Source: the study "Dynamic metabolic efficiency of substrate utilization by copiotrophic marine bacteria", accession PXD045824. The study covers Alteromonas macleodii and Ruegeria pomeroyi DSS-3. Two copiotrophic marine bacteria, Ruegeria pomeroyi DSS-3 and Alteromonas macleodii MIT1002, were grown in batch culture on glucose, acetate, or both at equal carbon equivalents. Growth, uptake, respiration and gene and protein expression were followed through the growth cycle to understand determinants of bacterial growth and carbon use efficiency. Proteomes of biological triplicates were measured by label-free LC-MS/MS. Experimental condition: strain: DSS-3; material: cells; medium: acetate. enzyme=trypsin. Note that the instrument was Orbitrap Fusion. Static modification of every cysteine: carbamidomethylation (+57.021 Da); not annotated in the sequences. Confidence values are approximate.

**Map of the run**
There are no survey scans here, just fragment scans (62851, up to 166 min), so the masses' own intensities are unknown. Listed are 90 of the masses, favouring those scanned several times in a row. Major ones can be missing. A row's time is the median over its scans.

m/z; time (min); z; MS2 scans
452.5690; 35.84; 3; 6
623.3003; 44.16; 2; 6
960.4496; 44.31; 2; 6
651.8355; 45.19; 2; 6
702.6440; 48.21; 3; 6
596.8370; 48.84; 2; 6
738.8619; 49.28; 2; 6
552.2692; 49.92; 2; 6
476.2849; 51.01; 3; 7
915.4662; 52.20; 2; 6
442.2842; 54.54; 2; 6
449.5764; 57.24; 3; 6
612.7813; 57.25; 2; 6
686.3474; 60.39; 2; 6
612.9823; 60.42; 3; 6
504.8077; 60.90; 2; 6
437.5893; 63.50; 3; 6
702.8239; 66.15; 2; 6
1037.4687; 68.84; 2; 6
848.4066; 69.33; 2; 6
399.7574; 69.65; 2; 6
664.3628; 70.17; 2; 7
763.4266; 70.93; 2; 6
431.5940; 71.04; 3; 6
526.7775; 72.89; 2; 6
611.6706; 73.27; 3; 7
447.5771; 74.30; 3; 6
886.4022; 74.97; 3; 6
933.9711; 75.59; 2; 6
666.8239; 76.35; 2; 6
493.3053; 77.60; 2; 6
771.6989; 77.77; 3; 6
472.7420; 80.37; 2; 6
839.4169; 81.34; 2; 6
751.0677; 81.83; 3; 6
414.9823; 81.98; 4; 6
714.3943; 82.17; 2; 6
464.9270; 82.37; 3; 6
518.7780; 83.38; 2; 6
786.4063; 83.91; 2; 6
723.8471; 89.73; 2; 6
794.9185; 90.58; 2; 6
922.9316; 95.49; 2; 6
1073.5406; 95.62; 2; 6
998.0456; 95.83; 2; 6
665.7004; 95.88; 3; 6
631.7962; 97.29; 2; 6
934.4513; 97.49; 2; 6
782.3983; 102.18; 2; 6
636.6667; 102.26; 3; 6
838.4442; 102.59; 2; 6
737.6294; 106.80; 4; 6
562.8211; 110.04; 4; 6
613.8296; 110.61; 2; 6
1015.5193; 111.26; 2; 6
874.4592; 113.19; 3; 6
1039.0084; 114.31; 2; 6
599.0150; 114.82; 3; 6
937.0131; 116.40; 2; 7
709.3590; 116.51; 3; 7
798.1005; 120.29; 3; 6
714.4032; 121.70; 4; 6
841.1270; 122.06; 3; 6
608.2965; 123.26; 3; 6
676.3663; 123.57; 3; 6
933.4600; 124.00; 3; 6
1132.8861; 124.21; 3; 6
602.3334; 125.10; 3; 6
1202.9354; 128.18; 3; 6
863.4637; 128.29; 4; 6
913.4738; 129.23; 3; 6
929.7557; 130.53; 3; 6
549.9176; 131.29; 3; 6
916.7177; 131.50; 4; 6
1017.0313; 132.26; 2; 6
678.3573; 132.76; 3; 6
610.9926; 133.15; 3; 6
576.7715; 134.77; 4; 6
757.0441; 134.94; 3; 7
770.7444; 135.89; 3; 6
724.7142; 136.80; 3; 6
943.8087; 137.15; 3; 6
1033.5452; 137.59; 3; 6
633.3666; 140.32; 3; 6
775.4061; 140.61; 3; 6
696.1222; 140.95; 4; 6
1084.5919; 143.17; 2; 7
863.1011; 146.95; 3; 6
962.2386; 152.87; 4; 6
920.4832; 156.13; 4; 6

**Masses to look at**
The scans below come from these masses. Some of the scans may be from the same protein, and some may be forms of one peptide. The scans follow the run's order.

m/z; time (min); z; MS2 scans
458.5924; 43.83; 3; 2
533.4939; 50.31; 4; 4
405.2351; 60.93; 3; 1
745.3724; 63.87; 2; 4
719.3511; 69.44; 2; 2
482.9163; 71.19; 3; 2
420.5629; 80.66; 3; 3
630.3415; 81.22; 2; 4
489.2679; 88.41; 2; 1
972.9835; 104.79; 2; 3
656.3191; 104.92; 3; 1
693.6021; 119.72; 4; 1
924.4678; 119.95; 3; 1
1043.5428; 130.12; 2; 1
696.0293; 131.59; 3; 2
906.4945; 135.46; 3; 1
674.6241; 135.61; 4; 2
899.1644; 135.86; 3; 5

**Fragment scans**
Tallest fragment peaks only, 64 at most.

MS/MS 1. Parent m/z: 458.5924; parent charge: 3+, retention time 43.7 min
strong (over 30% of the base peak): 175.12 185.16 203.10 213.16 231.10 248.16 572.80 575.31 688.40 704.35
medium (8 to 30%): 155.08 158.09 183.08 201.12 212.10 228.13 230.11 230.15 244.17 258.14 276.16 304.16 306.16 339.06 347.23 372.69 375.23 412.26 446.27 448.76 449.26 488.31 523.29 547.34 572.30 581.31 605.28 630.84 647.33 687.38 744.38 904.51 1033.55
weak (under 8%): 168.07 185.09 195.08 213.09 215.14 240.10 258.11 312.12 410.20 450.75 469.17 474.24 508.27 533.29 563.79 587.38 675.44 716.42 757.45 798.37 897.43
Leading candidate: LVQENDKSLVTK (0.99)
From: Tellurite resistance protein (SPO2986, Q5LP64)
What each peak is: 248.16 [y2], 347.23 [y3], 547.34 [y5], 675.44 [y6], 904.51 [y8], 1033.55 [y9], 581.31 [y10 2+], 630.84 [y11 2+], 213.16 [b2], 230.15 [y2-H2O], 508.27 [y9-H2O 2+], 572.30 [y10-H2O 2+], 572.80 [y10-NH3 2+], 897.43 [b8-NH3], 185.16 [a2]

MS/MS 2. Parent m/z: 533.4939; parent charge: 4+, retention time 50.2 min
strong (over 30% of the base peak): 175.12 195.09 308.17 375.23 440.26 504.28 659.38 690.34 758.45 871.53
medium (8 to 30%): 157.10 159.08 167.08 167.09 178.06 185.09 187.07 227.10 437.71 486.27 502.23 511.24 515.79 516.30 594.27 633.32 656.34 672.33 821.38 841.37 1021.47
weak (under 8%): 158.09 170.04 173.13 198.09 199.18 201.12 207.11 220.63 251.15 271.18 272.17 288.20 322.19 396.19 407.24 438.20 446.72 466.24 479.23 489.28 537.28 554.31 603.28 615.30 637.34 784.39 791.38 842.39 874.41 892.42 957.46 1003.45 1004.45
Leading candidate: unknown
Seems to contain ions of: GHIVGIVTNR/2 at m/z 533.31, with 175.12 [y1], 195.09 [b2], 308.17 [b3], 407.24 [b4], 659.38 [y6], 758.45 [y7], 871.53 [y8]

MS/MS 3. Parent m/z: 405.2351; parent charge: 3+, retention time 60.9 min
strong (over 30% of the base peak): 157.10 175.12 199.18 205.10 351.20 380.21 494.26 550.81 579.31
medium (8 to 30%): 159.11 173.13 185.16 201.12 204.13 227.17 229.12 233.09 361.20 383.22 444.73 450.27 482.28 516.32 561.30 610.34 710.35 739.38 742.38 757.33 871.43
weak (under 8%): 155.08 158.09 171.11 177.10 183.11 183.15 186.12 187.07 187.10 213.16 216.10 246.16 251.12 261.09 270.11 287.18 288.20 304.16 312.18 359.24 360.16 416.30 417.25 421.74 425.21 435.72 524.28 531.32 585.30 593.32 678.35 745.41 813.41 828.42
Leading candidate: LLVEGERLER (0.99)
From: NAD(+) diphosphatase (SPO3541, Q5LMM2)
What each peak is: 175.12 [y1], 304.16 [y2], 417.25 [y3], 287.18 [y4 2+], 380.21 [y6 2+], 444.73 [y7 2+], 494.26 [y8 2+], 550.81 [y9 2+], 227.17 [b2], 158.09 [y1-NH3], 742.38 [y6-NH3], 871.43 [y7-NH3], 435.72 [y7-H2O 2+], 199.18 [a2]
Probably mixed in: FGASIEQVAHR/3 at m/z 405.55, with 312.18 [y2], 383.22 [y3], 482.28 [y4], 610.34 [y5], 739.38 [y6]

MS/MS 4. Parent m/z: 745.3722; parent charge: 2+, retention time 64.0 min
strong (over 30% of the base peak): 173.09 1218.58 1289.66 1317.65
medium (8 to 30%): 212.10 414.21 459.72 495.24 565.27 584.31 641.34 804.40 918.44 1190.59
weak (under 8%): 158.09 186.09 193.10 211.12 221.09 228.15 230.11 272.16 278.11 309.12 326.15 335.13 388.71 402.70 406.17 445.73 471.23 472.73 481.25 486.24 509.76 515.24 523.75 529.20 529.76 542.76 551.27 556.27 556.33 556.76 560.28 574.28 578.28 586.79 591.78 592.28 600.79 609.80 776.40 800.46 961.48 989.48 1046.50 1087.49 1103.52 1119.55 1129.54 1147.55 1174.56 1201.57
Leading candidate: ARADGIGYNAGTAVPG (0.99)
From: Tellurite resistance protein (SPO2986, Q5LP64)
What each peak is: 173.09 [y2], 272.16 [y3], 228.15 [b2], 414.21 [b4], 471.23 [b5], 584.31 [b6], 641.34 [b7], 804.40 [b8], 402.70 [b8 2+], 918.44 [b9], 459.72 [b9 2+], 989.48 [b10], 495.24 [b10 2+], 1046.50 [b11], 523.75 [b11 2+], 1147.55 [b12], 574.28 [b12 2+], 1218.58 [b13], 609.80 [b13 2+], 1317.65 [b14], 211.12 [b2-NH3], 486.24 [b10-H2O 2+], 515.24 [b11-NH3 2+], 1129.54 [b12-H2O], 565.27 [b12-H2O 2+], 1201.57 [b13-NH3], 600.79 [b13-H2O 2+], 776.40 [a8], 961.48 [a10], 1119.55 [a12], 1190.59 [a13], 1289.66 [a14], 158.09 [NA-CO internal], 186.09 [NA internal], 193.10 [GY-CO internal], 212.10 [AGT-H2O internal], 221.09 [GY internal], 230.11 [AGT internal], 278.11 [YN internal], 335.13 [GYN internal], 406.17 [GYNA internal]

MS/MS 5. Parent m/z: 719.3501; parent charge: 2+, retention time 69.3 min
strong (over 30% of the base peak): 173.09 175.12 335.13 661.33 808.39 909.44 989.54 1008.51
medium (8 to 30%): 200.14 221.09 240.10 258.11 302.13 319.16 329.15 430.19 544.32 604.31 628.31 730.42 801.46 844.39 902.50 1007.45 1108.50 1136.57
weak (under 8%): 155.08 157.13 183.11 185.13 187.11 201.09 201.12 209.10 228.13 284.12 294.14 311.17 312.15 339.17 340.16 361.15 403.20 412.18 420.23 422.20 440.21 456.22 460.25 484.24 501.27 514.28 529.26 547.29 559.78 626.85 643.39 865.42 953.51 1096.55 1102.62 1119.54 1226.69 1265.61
Leading candidate: TAEQVTFGGSGLDR (0.99)
From: NAD(+) diphosphatase (SPO3541, Q5LMM2)
What each peak is: 175.12 [y1], 460.25 [y4], 547.29 [y5], 604.31 [y6], 661.33 [y7], 808.39 [y8], 909.44 [y9], 1008.51 [y10], 1136.57 [y11], 1265.61 [y12], 173.09 [b2], 302.13 [b3], 430.19 [b4], 529.26 [b5], 1119.54 [y11-NH3], 559.78 [y11-H2O 2+], 155.08 [b2-H2O], 284.12 [b3-H2O], 412.18 [b4-H2O], 183.11 [VT-H2O internal], 200.14 [QV-CO internal], 201.09 [AE internal], 201.12 [VT internal], 228.13 [QV internal], 240.10 [EQ-H2O internal], 258.11 [EQ internal], 329.15 [AEQ internal]

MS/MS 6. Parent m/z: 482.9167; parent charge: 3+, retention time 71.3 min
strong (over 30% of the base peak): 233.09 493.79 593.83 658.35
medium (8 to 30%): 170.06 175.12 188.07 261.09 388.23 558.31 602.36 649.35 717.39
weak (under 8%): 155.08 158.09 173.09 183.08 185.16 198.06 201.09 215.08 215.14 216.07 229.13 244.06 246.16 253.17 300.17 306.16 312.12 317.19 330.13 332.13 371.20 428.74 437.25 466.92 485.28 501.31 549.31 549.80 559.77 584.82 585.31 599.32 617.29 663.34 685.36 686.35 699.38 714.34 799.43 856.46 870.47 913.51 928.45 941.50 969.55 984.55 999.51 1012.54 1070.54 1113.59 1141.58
Leading candidate: MEAELRDTLAAAR (0.99)
From: Tellurite resistance protein (SPO2986, Q5LP64)
What each peak is: 175.12 [y1], 246.16 [y2], 317.19 [y3], 388.23 [y4], 501.31 [y5], 602.36 [y6], 717.39 [y7], 437.25 [y8 2+], 493.79 [y9 2+], 558.31 [y10 2+], 593.83 [y11 2+], 658.35 [y12 2+], 261.09 [b2], 332.13 [b3], 158.09 [y1-NH3], 229.13 [y2-NH3], 300.17 [y3-NH3], 371.20 [y4-NH3], 699.38 [y7-H2O], 856.46 [y8-NH3], 428.74 [y8-NH3 2+], 969.55 [y9-NH3], 485.28 [y9-NH3 2+], 549.31 [y10-H2O 2+], 549.80 [y10-NH3 2+], 584.82 [y11-H2O 2+], 649.35 [y12-H2O 2+], 233.09 [a2], 173.09 [EA-CO internal], 183.08 [EA-H2O internal], 201.09 [EA internal], 215.14 [TL internal], 312.12 [EAE-H2O internal], 330.13 [EAE internal]

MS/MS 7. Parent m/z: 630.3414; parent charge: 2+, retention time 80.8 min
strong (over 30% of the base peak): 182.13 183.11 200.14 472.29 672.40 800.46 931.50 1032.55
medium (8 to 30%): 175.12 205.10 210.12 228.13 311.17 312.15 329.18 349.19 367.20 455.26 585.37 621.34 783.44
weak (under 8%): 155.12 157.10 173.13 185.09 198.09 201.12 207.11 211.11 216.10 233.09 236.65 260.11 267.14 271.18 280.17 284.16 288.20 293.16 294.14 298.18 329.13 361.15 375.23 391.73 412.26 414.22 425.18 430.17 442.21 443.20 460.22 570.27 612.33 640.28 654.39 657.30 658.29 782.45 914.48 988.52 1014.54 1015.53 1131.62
Leading candidate: QVTMQSLPSIR (0.99)
From: Tellurite resistance protein (SPO2986, Q5LP64)
What each peak is: 175.12 [y1], 288.20 [y2], 375.23 [y3], 472.29 [y4], 585.37 [y5], 672.40 [y6], 800.46 [y7], 931.50 [y8], 1032.55 [y9], 1131.62 [y10], 228.13 [b2], 329.18 [b3], 460.22 [b4], 271.18 [y2-NH3], 455.26 [y4-NH3], 654.39 [y6-H2O], 782.45 [y7-H2O], 783.44 [y7-NH3], 391.73 [y7-H2O 2+], 914.48 [y8-NH3], 1014.54 [y9-H2O], 1015.53 [y9-NH3], 210.12 [b2-H2O], 211.11 [b2-NH3], 311.17 [b3-H2O], 312.15 [b3-NH3], 442.21 [b4-H2O], 443.20 [b4-NH3], 570.27 [b5-H2O], 657.30 [b6-H2O], 658.29 [b6-NH3], 200.14 [a2], 621.34 [p-H2O 2+], 157.10 [PS-CO internal], 173.13 [VT-CO internal], 183.11 [VT-H2O internal], 185.09 [PS internal], 198.09 [QS-H2O internal], 201.12 [VT internal], 205.10 [TM-CO internal], 216.10 [QS internal], 233.09 [TM internal], 260.11 [MQ internal], 280.17 [SLP-H2O internal], 298.18 [SLP internal], 361.15 [TMQ internal]

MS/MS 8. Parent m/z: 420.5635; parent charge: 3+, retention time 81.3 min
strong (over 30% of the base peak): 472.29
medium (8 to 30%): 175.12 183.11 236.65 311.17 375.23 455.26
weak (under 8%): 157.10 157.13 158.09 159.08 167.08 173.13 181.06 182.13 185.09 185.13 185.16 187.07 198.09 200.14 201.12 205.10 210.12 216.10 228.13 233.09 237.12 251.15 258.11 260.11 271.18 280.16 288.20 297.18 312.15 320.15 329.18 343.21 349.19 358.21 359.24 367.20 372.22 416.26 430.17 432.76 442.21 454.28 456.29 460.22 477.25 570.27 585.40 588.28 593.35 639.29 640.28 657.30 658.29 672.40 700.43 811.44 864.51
The same neutral mass as scan 7, in a different charge state. Recurring here: scan 7's b2, b3, b4, y1, y2, y3, y4 and y6.
Leading candidate: QVTMQSLPSIR (0.99)
From: Tellurite resistance protein (SPO2986, Q5LP64)
What each peak is: 175.12 [y1], 288.20 [y2], 375.23 [y3], 472.29 [y4], 236.65 [y4 2+], 672.40 [y6], 228.13 [b2], 329.18 [b3], 460.22 [b4], 588.28 [b5], 158.09 [y1-NH3], 271.18 [y2-NH3], 358.21 [y3-NH3], 454.28 [y4-H2O], 455.26 [y4-NH3], 210.12 [b2-H2O], 311.17 [b3-H2O], 312.15 [b3-NH3], 442.21 [b4-H2O], 570.27 [b5-H2O], 657.30 [b6-H2O], 658.29 [b6-NH3], 200.14 [a2], 157.10 [PS-CO internal], 167.08 [PS-H2O internal], 173.13 [VT-CO internal], 183.11 [VT-H2O internal], 185.09 [PS internal], 198.09 [QS-H2O internal], 201.12 [VT internal], 205.10 [TM-CO internal], 216.10 [QS internal], 233.09 [TM internal], 260.11 [MQ internal]

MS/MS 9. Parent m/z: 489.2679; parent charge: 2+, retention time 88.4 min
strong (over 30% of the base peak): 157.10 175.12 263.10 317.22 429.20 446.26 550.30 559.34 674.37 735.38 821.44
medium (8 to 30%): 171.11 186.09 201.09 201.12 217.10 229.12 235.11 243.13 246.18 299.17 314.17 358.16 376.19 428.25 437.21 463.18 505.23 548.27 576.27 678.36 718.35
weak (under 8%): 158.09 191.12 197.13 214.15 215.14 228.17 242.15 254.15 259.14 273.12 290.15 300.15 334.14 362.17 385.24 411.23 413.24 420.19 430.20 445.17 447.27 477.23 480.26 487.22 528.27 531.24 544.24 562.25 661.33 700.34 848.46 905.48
Leading candidate: GVFDIEAVK (0.98)
From: Tellurite resistance protein (SPO2986, Q5LP64)
What each peak is: 246.18 [y2], 317.22 [y3], 446.26 [y4], 559.34 [y5], 674.37 [y6], 821.44 [y7], 411.23 [y7 2+], 157.10 [b2], 228.17 [y2-H2O], 428.25 [y4-H2O], 480.26 [p-H2O 2+], 314.17 [IEA internal], 358.16 [DIE internal], 362.17 [VFD internal], 376.19 [FDI internal], 413.24 [IEAV internal], 429.20 [DIEA internal], 505.23 [FDIE internal]
Probably mixed in: AGIGQLFDR/2 at m/z 488.76, with 175.12 [y1], 242.15 [b3], 290.15 [y2], 299.17 [b4], 437.21 [y3], 550.30 [y4], 678.36 [y5], 735.38 [y6], 848.46 [y7], 905.48 [y8]

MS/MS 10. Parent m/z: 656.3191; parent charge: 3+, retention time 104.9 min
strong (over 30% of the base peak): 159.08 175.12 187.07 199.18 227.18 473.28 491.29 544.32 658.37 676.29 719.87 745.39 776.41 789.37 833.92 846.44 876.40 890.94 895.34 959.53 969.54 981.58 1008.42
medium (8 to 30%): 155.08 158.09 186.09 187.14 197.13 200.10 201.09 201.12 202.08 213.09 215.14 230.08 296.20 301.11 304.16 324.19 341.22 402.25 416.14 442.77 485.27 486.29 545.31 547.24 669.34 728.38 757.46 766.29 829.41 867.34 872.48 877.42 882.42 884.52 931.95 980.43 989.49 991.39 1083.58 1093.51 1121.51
Leading candidate: DANDLTNELLTSNAANLR plus a sodium ion in place of a proton (+21.982 Da), site not determined (0.90)
From: Tellurite resistance protein (SPO2986, Q5LP64)
What each peak is: 175.12 [y1], 402.25 [y3], 473.28 [y4], 544.32 [y5], 658.37 [y6], 745.39 [y7], 846.44 [y8], 959.53 [y9], 669.34 [y12 2+], 719.87 [y13 2+], 776.41 [y14 2+], 833.92 [y15 2+], 890.94 [y16 2+], 187.07 [b2], 301.11 [b3], 416.14 [b4], 895.34 [b8], 1008.42 [b9], 1121.51 [b10], 158.09 [y1-NH3], 829.41 [y8-NH3], 882.42 [y16-NH3 2+], 159.08 [a2], 867.34 [a8], 980.43 [a9], 1093.51 [a10], 186.09 [AN internal], 187.14 [LT-CO internal], 197.13 [LT-H2O internal], 199.18 [LL-CO internal], 202.08 [SN internal], 215.14 [LT internal], 227.18 [LL internal], 230.08 [ND internal]

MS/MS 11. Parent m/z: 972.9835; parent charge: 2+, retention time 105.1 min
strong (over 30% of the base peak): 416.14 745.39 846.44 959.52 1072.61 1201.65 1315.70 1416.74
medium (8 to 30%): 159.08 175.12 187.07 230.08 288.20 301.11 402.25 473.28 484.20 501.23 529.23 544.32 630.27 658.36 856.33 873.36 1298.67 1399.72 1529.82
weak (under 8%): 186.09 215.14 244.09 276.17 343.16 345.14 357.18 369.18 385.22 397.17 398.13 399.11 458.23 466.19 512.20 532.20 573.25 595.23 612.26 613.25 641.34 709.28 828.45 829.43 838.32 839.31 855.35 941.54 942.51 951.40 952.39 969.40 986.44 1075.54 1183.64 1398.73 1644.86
Compared with scan 10, the neutral mass is about 21.98 Da lighter. Recurring here: scan 10's y1, y3, y4, y5, y6, y7, y8 and y9. Moved by the same mass: that scan's b8 to 873.36, b9 to 986.44.
Leading candidate: DANDLTNELLTSNAANLR (0.99)
From: Tellurite resistance protein (SPO2986, Q5LP64)
What each peak is: 175.12 [y1], 288.20 [y2], 402.25 [y3], 473.28 [y4], 544.32 [y5], 658.36 [y6], 745.39 [y7], 846.44 [y8], 959.52 [y9], 1072.61 [y10], 1201.65 [y11], 1315.70 [y12], 1416.74 [y13], 1529.82 [y14], 1644.86 [y15], 187.07 [b2], 301.11 [b3], 416.14 [b4], 529.23 [b5], 630.27 [b6], 873.36 [b8], 986.44 [b9], 385.22 [y3-NH3], 641.34 [y6-NH3], 942.51 [y9-NH3], 1183.64 [y11-H2O], 1298.67 [y12-NH3], 1398.73 [y13-H2O], 1399.72 [y13-NH3], 398.13 [b4-H2O], 399.11 [b4-NH3], 512.20 [b5-NH3], 612.26 [b6-H2O], 855.35 [b8-H2O], 856.33 [b8-NH3], 159.08 [a2], 501.23 [a5], 186.09 [AN internal], 215.14 [LT internal], 230.08 [ND internal], 244.09 [NE internal], 343.16 [NDL internal], 345.14 [TNE internal], 357.18 [NEL internal]

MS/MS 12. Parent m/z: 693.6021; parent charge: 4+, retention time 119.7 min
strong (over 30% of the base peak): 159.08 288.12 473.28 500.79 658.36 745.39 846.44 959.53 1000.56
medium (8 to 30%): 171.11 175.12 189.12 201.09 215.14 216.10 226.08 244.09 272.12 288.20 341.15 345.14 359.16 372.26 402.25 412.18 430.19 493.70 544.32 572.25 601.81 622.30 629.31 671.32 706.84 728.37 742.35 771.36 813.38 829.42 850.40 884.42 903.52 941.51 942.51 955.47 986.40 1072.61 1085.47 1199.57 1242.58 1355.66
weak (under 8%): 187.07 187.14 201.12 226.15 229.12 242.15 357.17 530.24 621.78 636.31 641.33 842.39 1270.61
Against scan 11, the neutral mass is about 826.43 Da heavier. The peaks in common include scan 11's y3, y4, y5, y6, y7, y8, y9 and y10. Shifted by that mass: that scan's b5 to 1355.66 (b14 here).
Leading candidate: SAEAAAAVRDANDLTNELLTSNAANLR (0.99)
From: Tellurite resistance protein (SPO2986, Q5LP64)
What each peak is: 175.12 [y1], 288.20 [y2], 402.25 [y3], 473.28 [y4], 544.32 [y5], 658.36 [y6], 745.39 [y7], 846.44 [y8], 959.53 [y9], 1072.61 [y10], 159.08 [b2], 288.12 [b3], 359.16 [b4], 430.19 [b5], 1355.66 [b14], 850.40 [b17 2+], 641.33 [y6-NH3], 728.37 [y7-NH3], 829.42 [y8-NH3], 941.51 [y9-H2O], 942.51 [y9-NH3], 341.15 [b4-H2O], 412.18 [b5-H2O], 171.11 [AV internal], 187.07 [DA internal], 187.14 [LT-CO internal], 201.09 [AE internal], 201.12 [DL-CO internal], 215.14 [LT internal], 216.10 [TN internal], 226.08 [NE-H2O internal], 229.12 [DL internal], 242.15 [AAV internal], 244.09 [NE internal], 272.12 [AEA internal], 345.14 [TNE internal], 357.17 [NEL internal]

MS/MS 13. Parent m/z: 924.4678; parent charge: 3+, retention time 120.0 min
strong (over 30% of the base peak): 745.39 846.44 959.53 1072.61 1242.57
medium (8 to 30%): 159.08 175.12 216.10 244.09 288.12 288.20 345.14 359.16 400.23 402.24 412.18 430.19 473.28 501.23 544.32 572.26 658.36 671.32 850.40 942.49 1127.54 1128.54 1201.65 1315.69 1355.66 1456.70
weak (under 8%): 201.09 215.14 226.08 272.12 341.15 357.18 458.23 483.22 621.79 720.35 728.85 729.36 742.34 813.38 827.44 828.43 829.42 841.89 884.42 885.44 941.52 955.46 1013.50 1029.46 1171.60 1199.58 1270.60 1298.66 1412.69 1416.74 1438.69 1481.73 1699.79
The same neutral mass as scan 12, at another charge and at about the same time. The peaks in common include that scan's y3, y4, y5, y6, y7, y8, y9 and y10.
Leading candidate: SAEAAAAVRDANDLTNELLTSNAANLR (0.99)
From: Tellurite resistance protein (SPO2986, Q5LP64)
What each peak is: 175.12 [y1], 288.20 [y2], 402.24 [y3], 473.28 [y4], 544.32 [y5], 658.36 [y6], 745.39 [y7], 846.44 [y8], 959.53 [y9], 1072.61 [y10], 1201.65 [y11], 1315.69 [y12], 1416.74 [y13], 1171.60 [y22 2+], 159.08 [b2], 288.12 [b3], 359.16 [b4], 430.19 [b5], 501.23 [b6], 827.44 [b9], 1013.50 [b11], 1127.54 [b12], 1242.57 [b13], 621.79 [b13 2+], 1355.66 [b14], 1456.70 [b15], 728.85 [b15 2+], 1699.79 [b17], 850.40 [b17 2+], 828.43 [y8-H2O], 829.42 [y8-NH3], 941.52 [y9-H2O], 1298.66 [y12-NH3], 341.15 [b4-H2O], 412.18 [b5-H2O], 483.22 [b6-H2O], 1438.69 [b15-H2O], 720.35 [b15-NH3 2+], 841.89 [b17-NH3 2+], 201.09 [AE internal], 215.14 [LT internal], 216.10 [TN internal], 226.08 [NE-H2O internal], 244.09 [NE internal], 272.12 [AEA internal], 345.14 [TNE internal], 357.18 [NEL internal], 458.23 [LTNE internal], 729.36 [b15 2+ M+1], 1128.54 [b12 M+1]

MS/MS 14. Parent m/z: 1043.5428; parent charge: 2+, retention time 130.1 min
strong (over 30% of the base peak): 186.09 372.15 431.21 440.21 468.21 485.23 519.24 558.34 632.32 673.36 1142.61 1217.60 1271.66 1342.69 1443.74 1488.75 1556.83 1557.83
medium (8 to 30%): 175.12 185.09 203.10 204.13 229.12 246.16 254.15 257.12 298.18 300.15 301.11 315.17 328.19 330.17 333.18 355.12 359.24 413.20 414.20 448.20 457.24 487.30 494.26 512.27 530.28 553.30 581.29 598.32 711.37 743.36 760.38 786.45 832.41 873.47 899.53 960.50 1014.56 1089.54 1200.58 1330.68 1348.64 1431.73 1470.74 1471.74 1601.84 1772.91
Leading candidate: ANADLIGTIQESLQIADEGK (0.90)
From: Tellurite resistance protein (SPO2986, Q5LP64)
What each peak is: 204.13 [y2], 333.18 [y3], 448.20 [y4], 519.24 [y5], 632.32 [y6], 760.38 [y7], 873.47 [y8], 960.50 [y9], 1089.54 [y10], 1217.60 [y11], 1330.68 [y12], 1431.73 [y13], 1488.75 [y14], 1601.84 [y15], 186.09 [b2], 257.12 [b3], 372.15 [b4], 485.23 [b5], 598.32 [b6], 315.17 [y3-H2O], 743.36 [y7-NH3], 1200.58 [y11-NH3], 1470.74 [y14-H2O], 1471.74 [y14-NH3], 355.12 [b4-NH3], 468.21 [b5-NH3], 581.29 [b6-NH3], 457.24 [a5], 229.12 [DL internal], 300.15 [ADL internal], 301.11 [NAD internal], 330.17 [ESL internal], 414.20 [NADL internal]
Probably mixed in: TTLDVLTAEQDLLDAQLAR/2 at m/z 1043.55, with 175.12 [y1], 203.10 [b2], 246.16 [y2], 359.24 [y3], 431.21 [b4], 487.30 [y4], 530.28 [b5], 558.34 [y5], 673.36 [y6], 786.45 [y7], 899.53 [y8], 1014.56 [y9], 1142.61 [y10], 1271.66 [y11], 1342.69 [y12], 1443.74 [y13], 1556.83 [y14]

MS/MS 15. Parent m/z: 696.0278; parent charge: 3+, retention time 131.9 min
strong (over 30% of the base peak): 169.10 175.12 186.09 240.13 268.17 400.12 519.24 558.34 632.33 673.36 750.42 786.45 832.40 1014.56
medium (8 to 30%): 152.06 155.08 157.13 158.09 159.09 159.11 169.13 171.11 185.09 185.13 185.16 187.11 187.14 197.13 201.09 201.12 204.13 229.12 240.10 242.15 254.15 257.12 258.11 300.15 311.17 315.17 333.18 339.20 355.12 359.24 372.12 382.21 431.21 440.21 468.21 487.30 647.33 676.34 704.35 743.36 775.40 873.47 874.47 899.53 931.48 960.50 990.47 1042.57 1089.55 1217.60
Same neutral mass as scan 14, in a different charge state, but 2 min later. Shared peaks include scan 14's y2, y3, y5, y6, y8, y9, y10 and y11.
Leading candidate: ANADLIGTIQESLQIADEGK (0.99)
From: Tellurite resistance protein (SPO2986, Q5LP64)
What each peak is: 204.13 [y2], 333.18 [y3], 519.24 [y5], 632.33 [y6], 873.47 [y8], 960.50 [y9], 1089.55 [y10], 1217.60 [y11], 186.09 [b2], 257.12 [b3], 187.11 [y2-NH3], 315.17 [y3-H2O], 743.36 [y7-NH3], 240.10 [b3-NH3], 355.12 [b4-NH3], 468.21 [b5-NH3], 158.09 [a2], 300.15 [ADL internal]
Probably mixed in: TTLDVLTAEQDLLDAQLAR/3 at m/z 696.04, with 175.12 [y1], 359.24 [y3], 431.21 [b4], 487.30 [y4], 558.34 [y5], 673.36 [y6], 786.45 [y7], 899.53 [y8], 1014.56 [y9]

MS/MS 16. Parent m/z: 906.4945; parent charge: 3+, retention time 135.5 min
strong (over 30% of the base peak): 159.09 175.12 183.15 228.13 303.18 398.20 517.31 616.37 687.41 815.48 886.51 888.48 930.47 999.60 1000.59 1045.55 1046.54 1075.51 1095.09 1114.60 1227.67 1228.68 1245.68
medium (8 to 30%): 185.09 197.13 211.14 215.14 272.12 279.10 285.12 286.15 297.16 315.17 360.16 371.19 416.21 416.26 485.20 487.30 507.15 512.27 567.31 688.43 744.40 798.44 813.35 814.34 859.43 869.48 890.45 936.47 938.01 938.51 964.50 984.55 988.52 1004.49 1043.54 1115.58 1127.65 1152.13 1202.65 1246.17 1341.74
Leading candidate: INSTLVNTVPLWETQLAQAVTIQR with a sodium ion in place of a proton (+21.982 Da); the site is not settled (0.90)
From: Tellurite resistance protein (SPO2986, Q5LP64)
What each peak is: 175.12 [y1], 303.18 [y2], 416.26 [y3], 517.31 [y4], 616.37 [y5], 687.41 [y6], 815.48 [y7], 886.51 [y8], 999.60 [y9], 1127.65 [y10], 888.48 [y15 2+], 938.01 [y16 2+], 988.52 [y17 2+], 1045.55 [y18 2+], 1095.09 [y19 2+], 1245.68 [y22 2+], 228.13 [b2], 315.17 [b3], 416.21 [b4], 286.15 [y2-NH3], 798.44 [y7-NH3], 869.48 [y8-NH3], 297.16 [b3-H2O], 398.20 [b4-H2O], 512.27 [b5-NH3], 183.15 [PL-CO internal], 197.13 [VP internal], 211.14 [PL internal], 215.14 [TL internal], 159.09 [imm(W)], 938.51 [y16 2+ M+1]

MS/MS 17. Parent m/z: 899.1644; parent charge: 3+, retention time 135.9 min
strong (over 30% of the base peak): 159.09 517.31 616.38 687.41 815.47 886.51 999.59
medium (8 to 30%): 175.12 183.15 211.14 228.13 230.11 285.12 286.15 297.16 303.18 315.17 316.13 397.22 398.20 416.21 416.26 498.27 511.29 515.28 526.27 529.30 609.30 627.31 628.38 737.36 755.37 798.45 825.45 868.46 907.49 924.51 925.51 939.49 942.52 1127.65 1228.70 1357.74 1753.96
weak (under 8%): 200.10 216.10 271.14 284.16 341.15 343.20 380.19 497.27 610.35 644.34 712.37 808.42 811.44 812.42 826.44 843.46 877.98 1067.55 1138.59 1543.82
Against scan 16, this peptide measures about 21.99 Da lighter. The peaks in common include that scan's y3, y4, y5, y6, y7, y8, y9 and y10.
Leading candidate: INSTLVNTVPLWETQLAQAVTIQR (0.99)
From: Tellurite resistance protein (SPO2986, Q5LP64)
What each peak is: 175.12 [y1], 303.18 [y2], 416.26 [y3], 517.31 [y4], 616.38 [y5], 687.41 [y6], 815.47 [y7], 886.51 [y8], 999.59 [y9], 1127.65 [y10], 1228.70 [y11], 1357.74 [y12], 1543.82 [y13], 1753.96 [y15], 228.13 [b2], 315.17 [b3], 416.21 [b4], 529.30 [b5], 843.46 [b8], 942.52 [b9], 286.15 [y2-NH3], 798.45 [y7-NH3], 297.16 [b3-H2O], 398.20 [b4-H2O], 511.29 [b5-H2O], 610.35 [b6-H2O], 825.45 [b8-H2O], 826.44 [b8-NH3], 924.51 [b9-H2O], 925.51 [b9-NH3], 183.15 [PL-CO internal], 200.10 [AQ internal], 211.14 [PL internal], 216.10 [NT internal], 230.11 [TQ internal], 271.14 [AQA internal], 316.13 [WE internal], 343.20 [TQL internal], 397.22 [PLW internal], 526.27 [PLWE internal], 627.31 [PLWET internal], 755.37 [PLWETQ internal], 159.09 [imm(W)]

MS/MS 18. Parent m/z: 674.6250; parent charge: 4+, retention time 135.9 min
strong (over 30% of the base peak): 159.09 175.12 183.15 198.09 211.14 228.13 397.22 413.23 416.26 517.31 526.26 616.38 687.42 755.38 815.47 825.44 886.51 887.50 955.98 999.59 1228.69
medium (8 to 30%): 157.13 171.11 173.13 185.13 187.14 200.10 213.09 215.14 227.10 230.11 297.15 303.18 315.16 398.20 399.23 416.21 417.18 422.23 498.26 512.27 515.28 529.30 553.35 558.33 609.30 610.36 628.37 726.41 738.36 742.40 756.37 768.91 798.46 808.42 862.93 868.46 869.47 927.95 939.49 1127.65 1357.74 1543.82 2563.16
The same neutral mass as scan 17, at another charge and at about the same time. The peaks in common include that scan's y6, y7, y8, y9, y10, y11, y12 and y13.
Leading candidate: INSTLVNTVPLWETQLAQAVTIQR (0.99)
From: Tellurite resistance protein (SPO2986, Q5LP64)
What each peak is: 175.12 [y1], 303.18 [y2], 416.26 [y3], 517.31 [y4], 616.38 [y5], 687.42 [y6], 815.47 [y7], 886.51 [y8], 999.59 [y9], 1127.65 [y10], 1228.69 [y11], 1357.74 [y12], 1543.82 [y13], 228.13 [b2], 315.16 [b3], 416.21 [b4], 529.30 [b5], 628.37 [b6], 742.40 [b7], 399.23 [y3-NH3], 798.46 [y7-NH3], 297.15 [b3-H2O], 398.20 [b4-H2O], 512.27 [b5-NH3], 610.36 [b6-H2O], 825.44 [b8-H2O], 157.13 [LA-CO internal], 171.11 [AV internal], 183.15 [PL-CO internal], 185.13 [LA internal], 187.14 [TL-CO internal], 200.10 [AQ internal], 211.14 [PL internal], 215.14 [TL internal], 230.11 [TQ internal], 397.22 [PLW internal], 417.18 [WET internal], 526.26 [PLWE internal], 159.09 [imm(W)]

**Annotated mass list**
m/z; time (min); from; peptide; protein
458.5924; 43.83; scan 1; LVQENDKSLVTK; Tellurite resistance protein (Q5LP64)
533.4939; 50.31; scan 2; unknown; -
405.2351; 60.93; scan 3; LLVEGERLER; NAD(+) diphosphatase (Q5LMM2)
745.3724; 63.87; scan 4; ARADGIGYNAGTAVPG; Tellurite resistance protein (Q5LP64)
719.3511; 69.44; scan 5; TAEQVTFGGSGLDR; NAD(+) diphosphatase (Q5LMM2)
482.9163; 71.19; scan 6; MEAELRDTLAAAR; Tellurite resistance protein (Q5LP64)
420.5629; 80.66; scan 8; QVTMQSLPSIR; Tellurite resistance protein (Q5LP64)
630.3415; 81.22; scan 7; QVTMQSLPSIR; Tellurite resistance protein (Q5LP64)
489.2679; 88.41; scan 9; GVFDIEAVK; Tellurite resistance protein (Q5LP64)
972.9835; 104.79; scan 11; DANDLTNELLTSNAANLR; Tellurite resistance protein (Q5LP64)
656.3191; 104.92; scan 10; DANDLTNELLTSNAANLR, carrying a sodium ion in place of a proton (+21.982 Da) at an undetermined site; Tellurite resistance protein (Q5LP64)
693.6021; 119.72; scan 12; SAEAAAAVRDANDLTNELLTSNAANLR; Tellurite resistance protein (Q5LP64)
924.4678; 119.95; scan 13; SAEAAAAVRDANDLTNELLTSNAANLR; Tellurite resistance protein (Q5LP64)
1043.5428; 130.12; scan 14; ANADLIGTIQESLQIADEGK; Tellurite resistance protein (Q5LP64)
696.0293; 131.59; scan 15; ANADLIGTIQESLQIADEGK; Tellurite resistance protein (Q5LP64)
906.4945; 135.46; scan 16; INSTLVNTVPLWETQLAQAVTIQR with a sodium ion in place of a proton (+21.982 Da) (unlocalised); Tellurite resistance protein (Q5LP64)
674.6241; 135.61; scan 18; INSTLVNTVPLWETQLAQAVTIQR; Tellurite resistance protein (Q5LP64)
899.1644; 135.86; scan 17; INSTLVNTVPLWETQLAQAVTIQR; Tellurite resistance protein (Q5LP64)

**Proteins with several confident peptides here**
- Scans 1, 4, 6, 7, 8, 9, 10, 11, 12, 13, 14, 15, 16, 17 and 18: 9 peptides of Tellurite resistance protein (SPO2986, Q5LP64). These scans cover residues 240-313, 326-334, 336-355 and 368-396 of its 396 residues.
- Scans 3 and 5: 2 peptides of NAD(+) diphosphatase (SPO3541, Q5LMM2). These scans cover residues 3-16 and 46-55 of its 327 residues.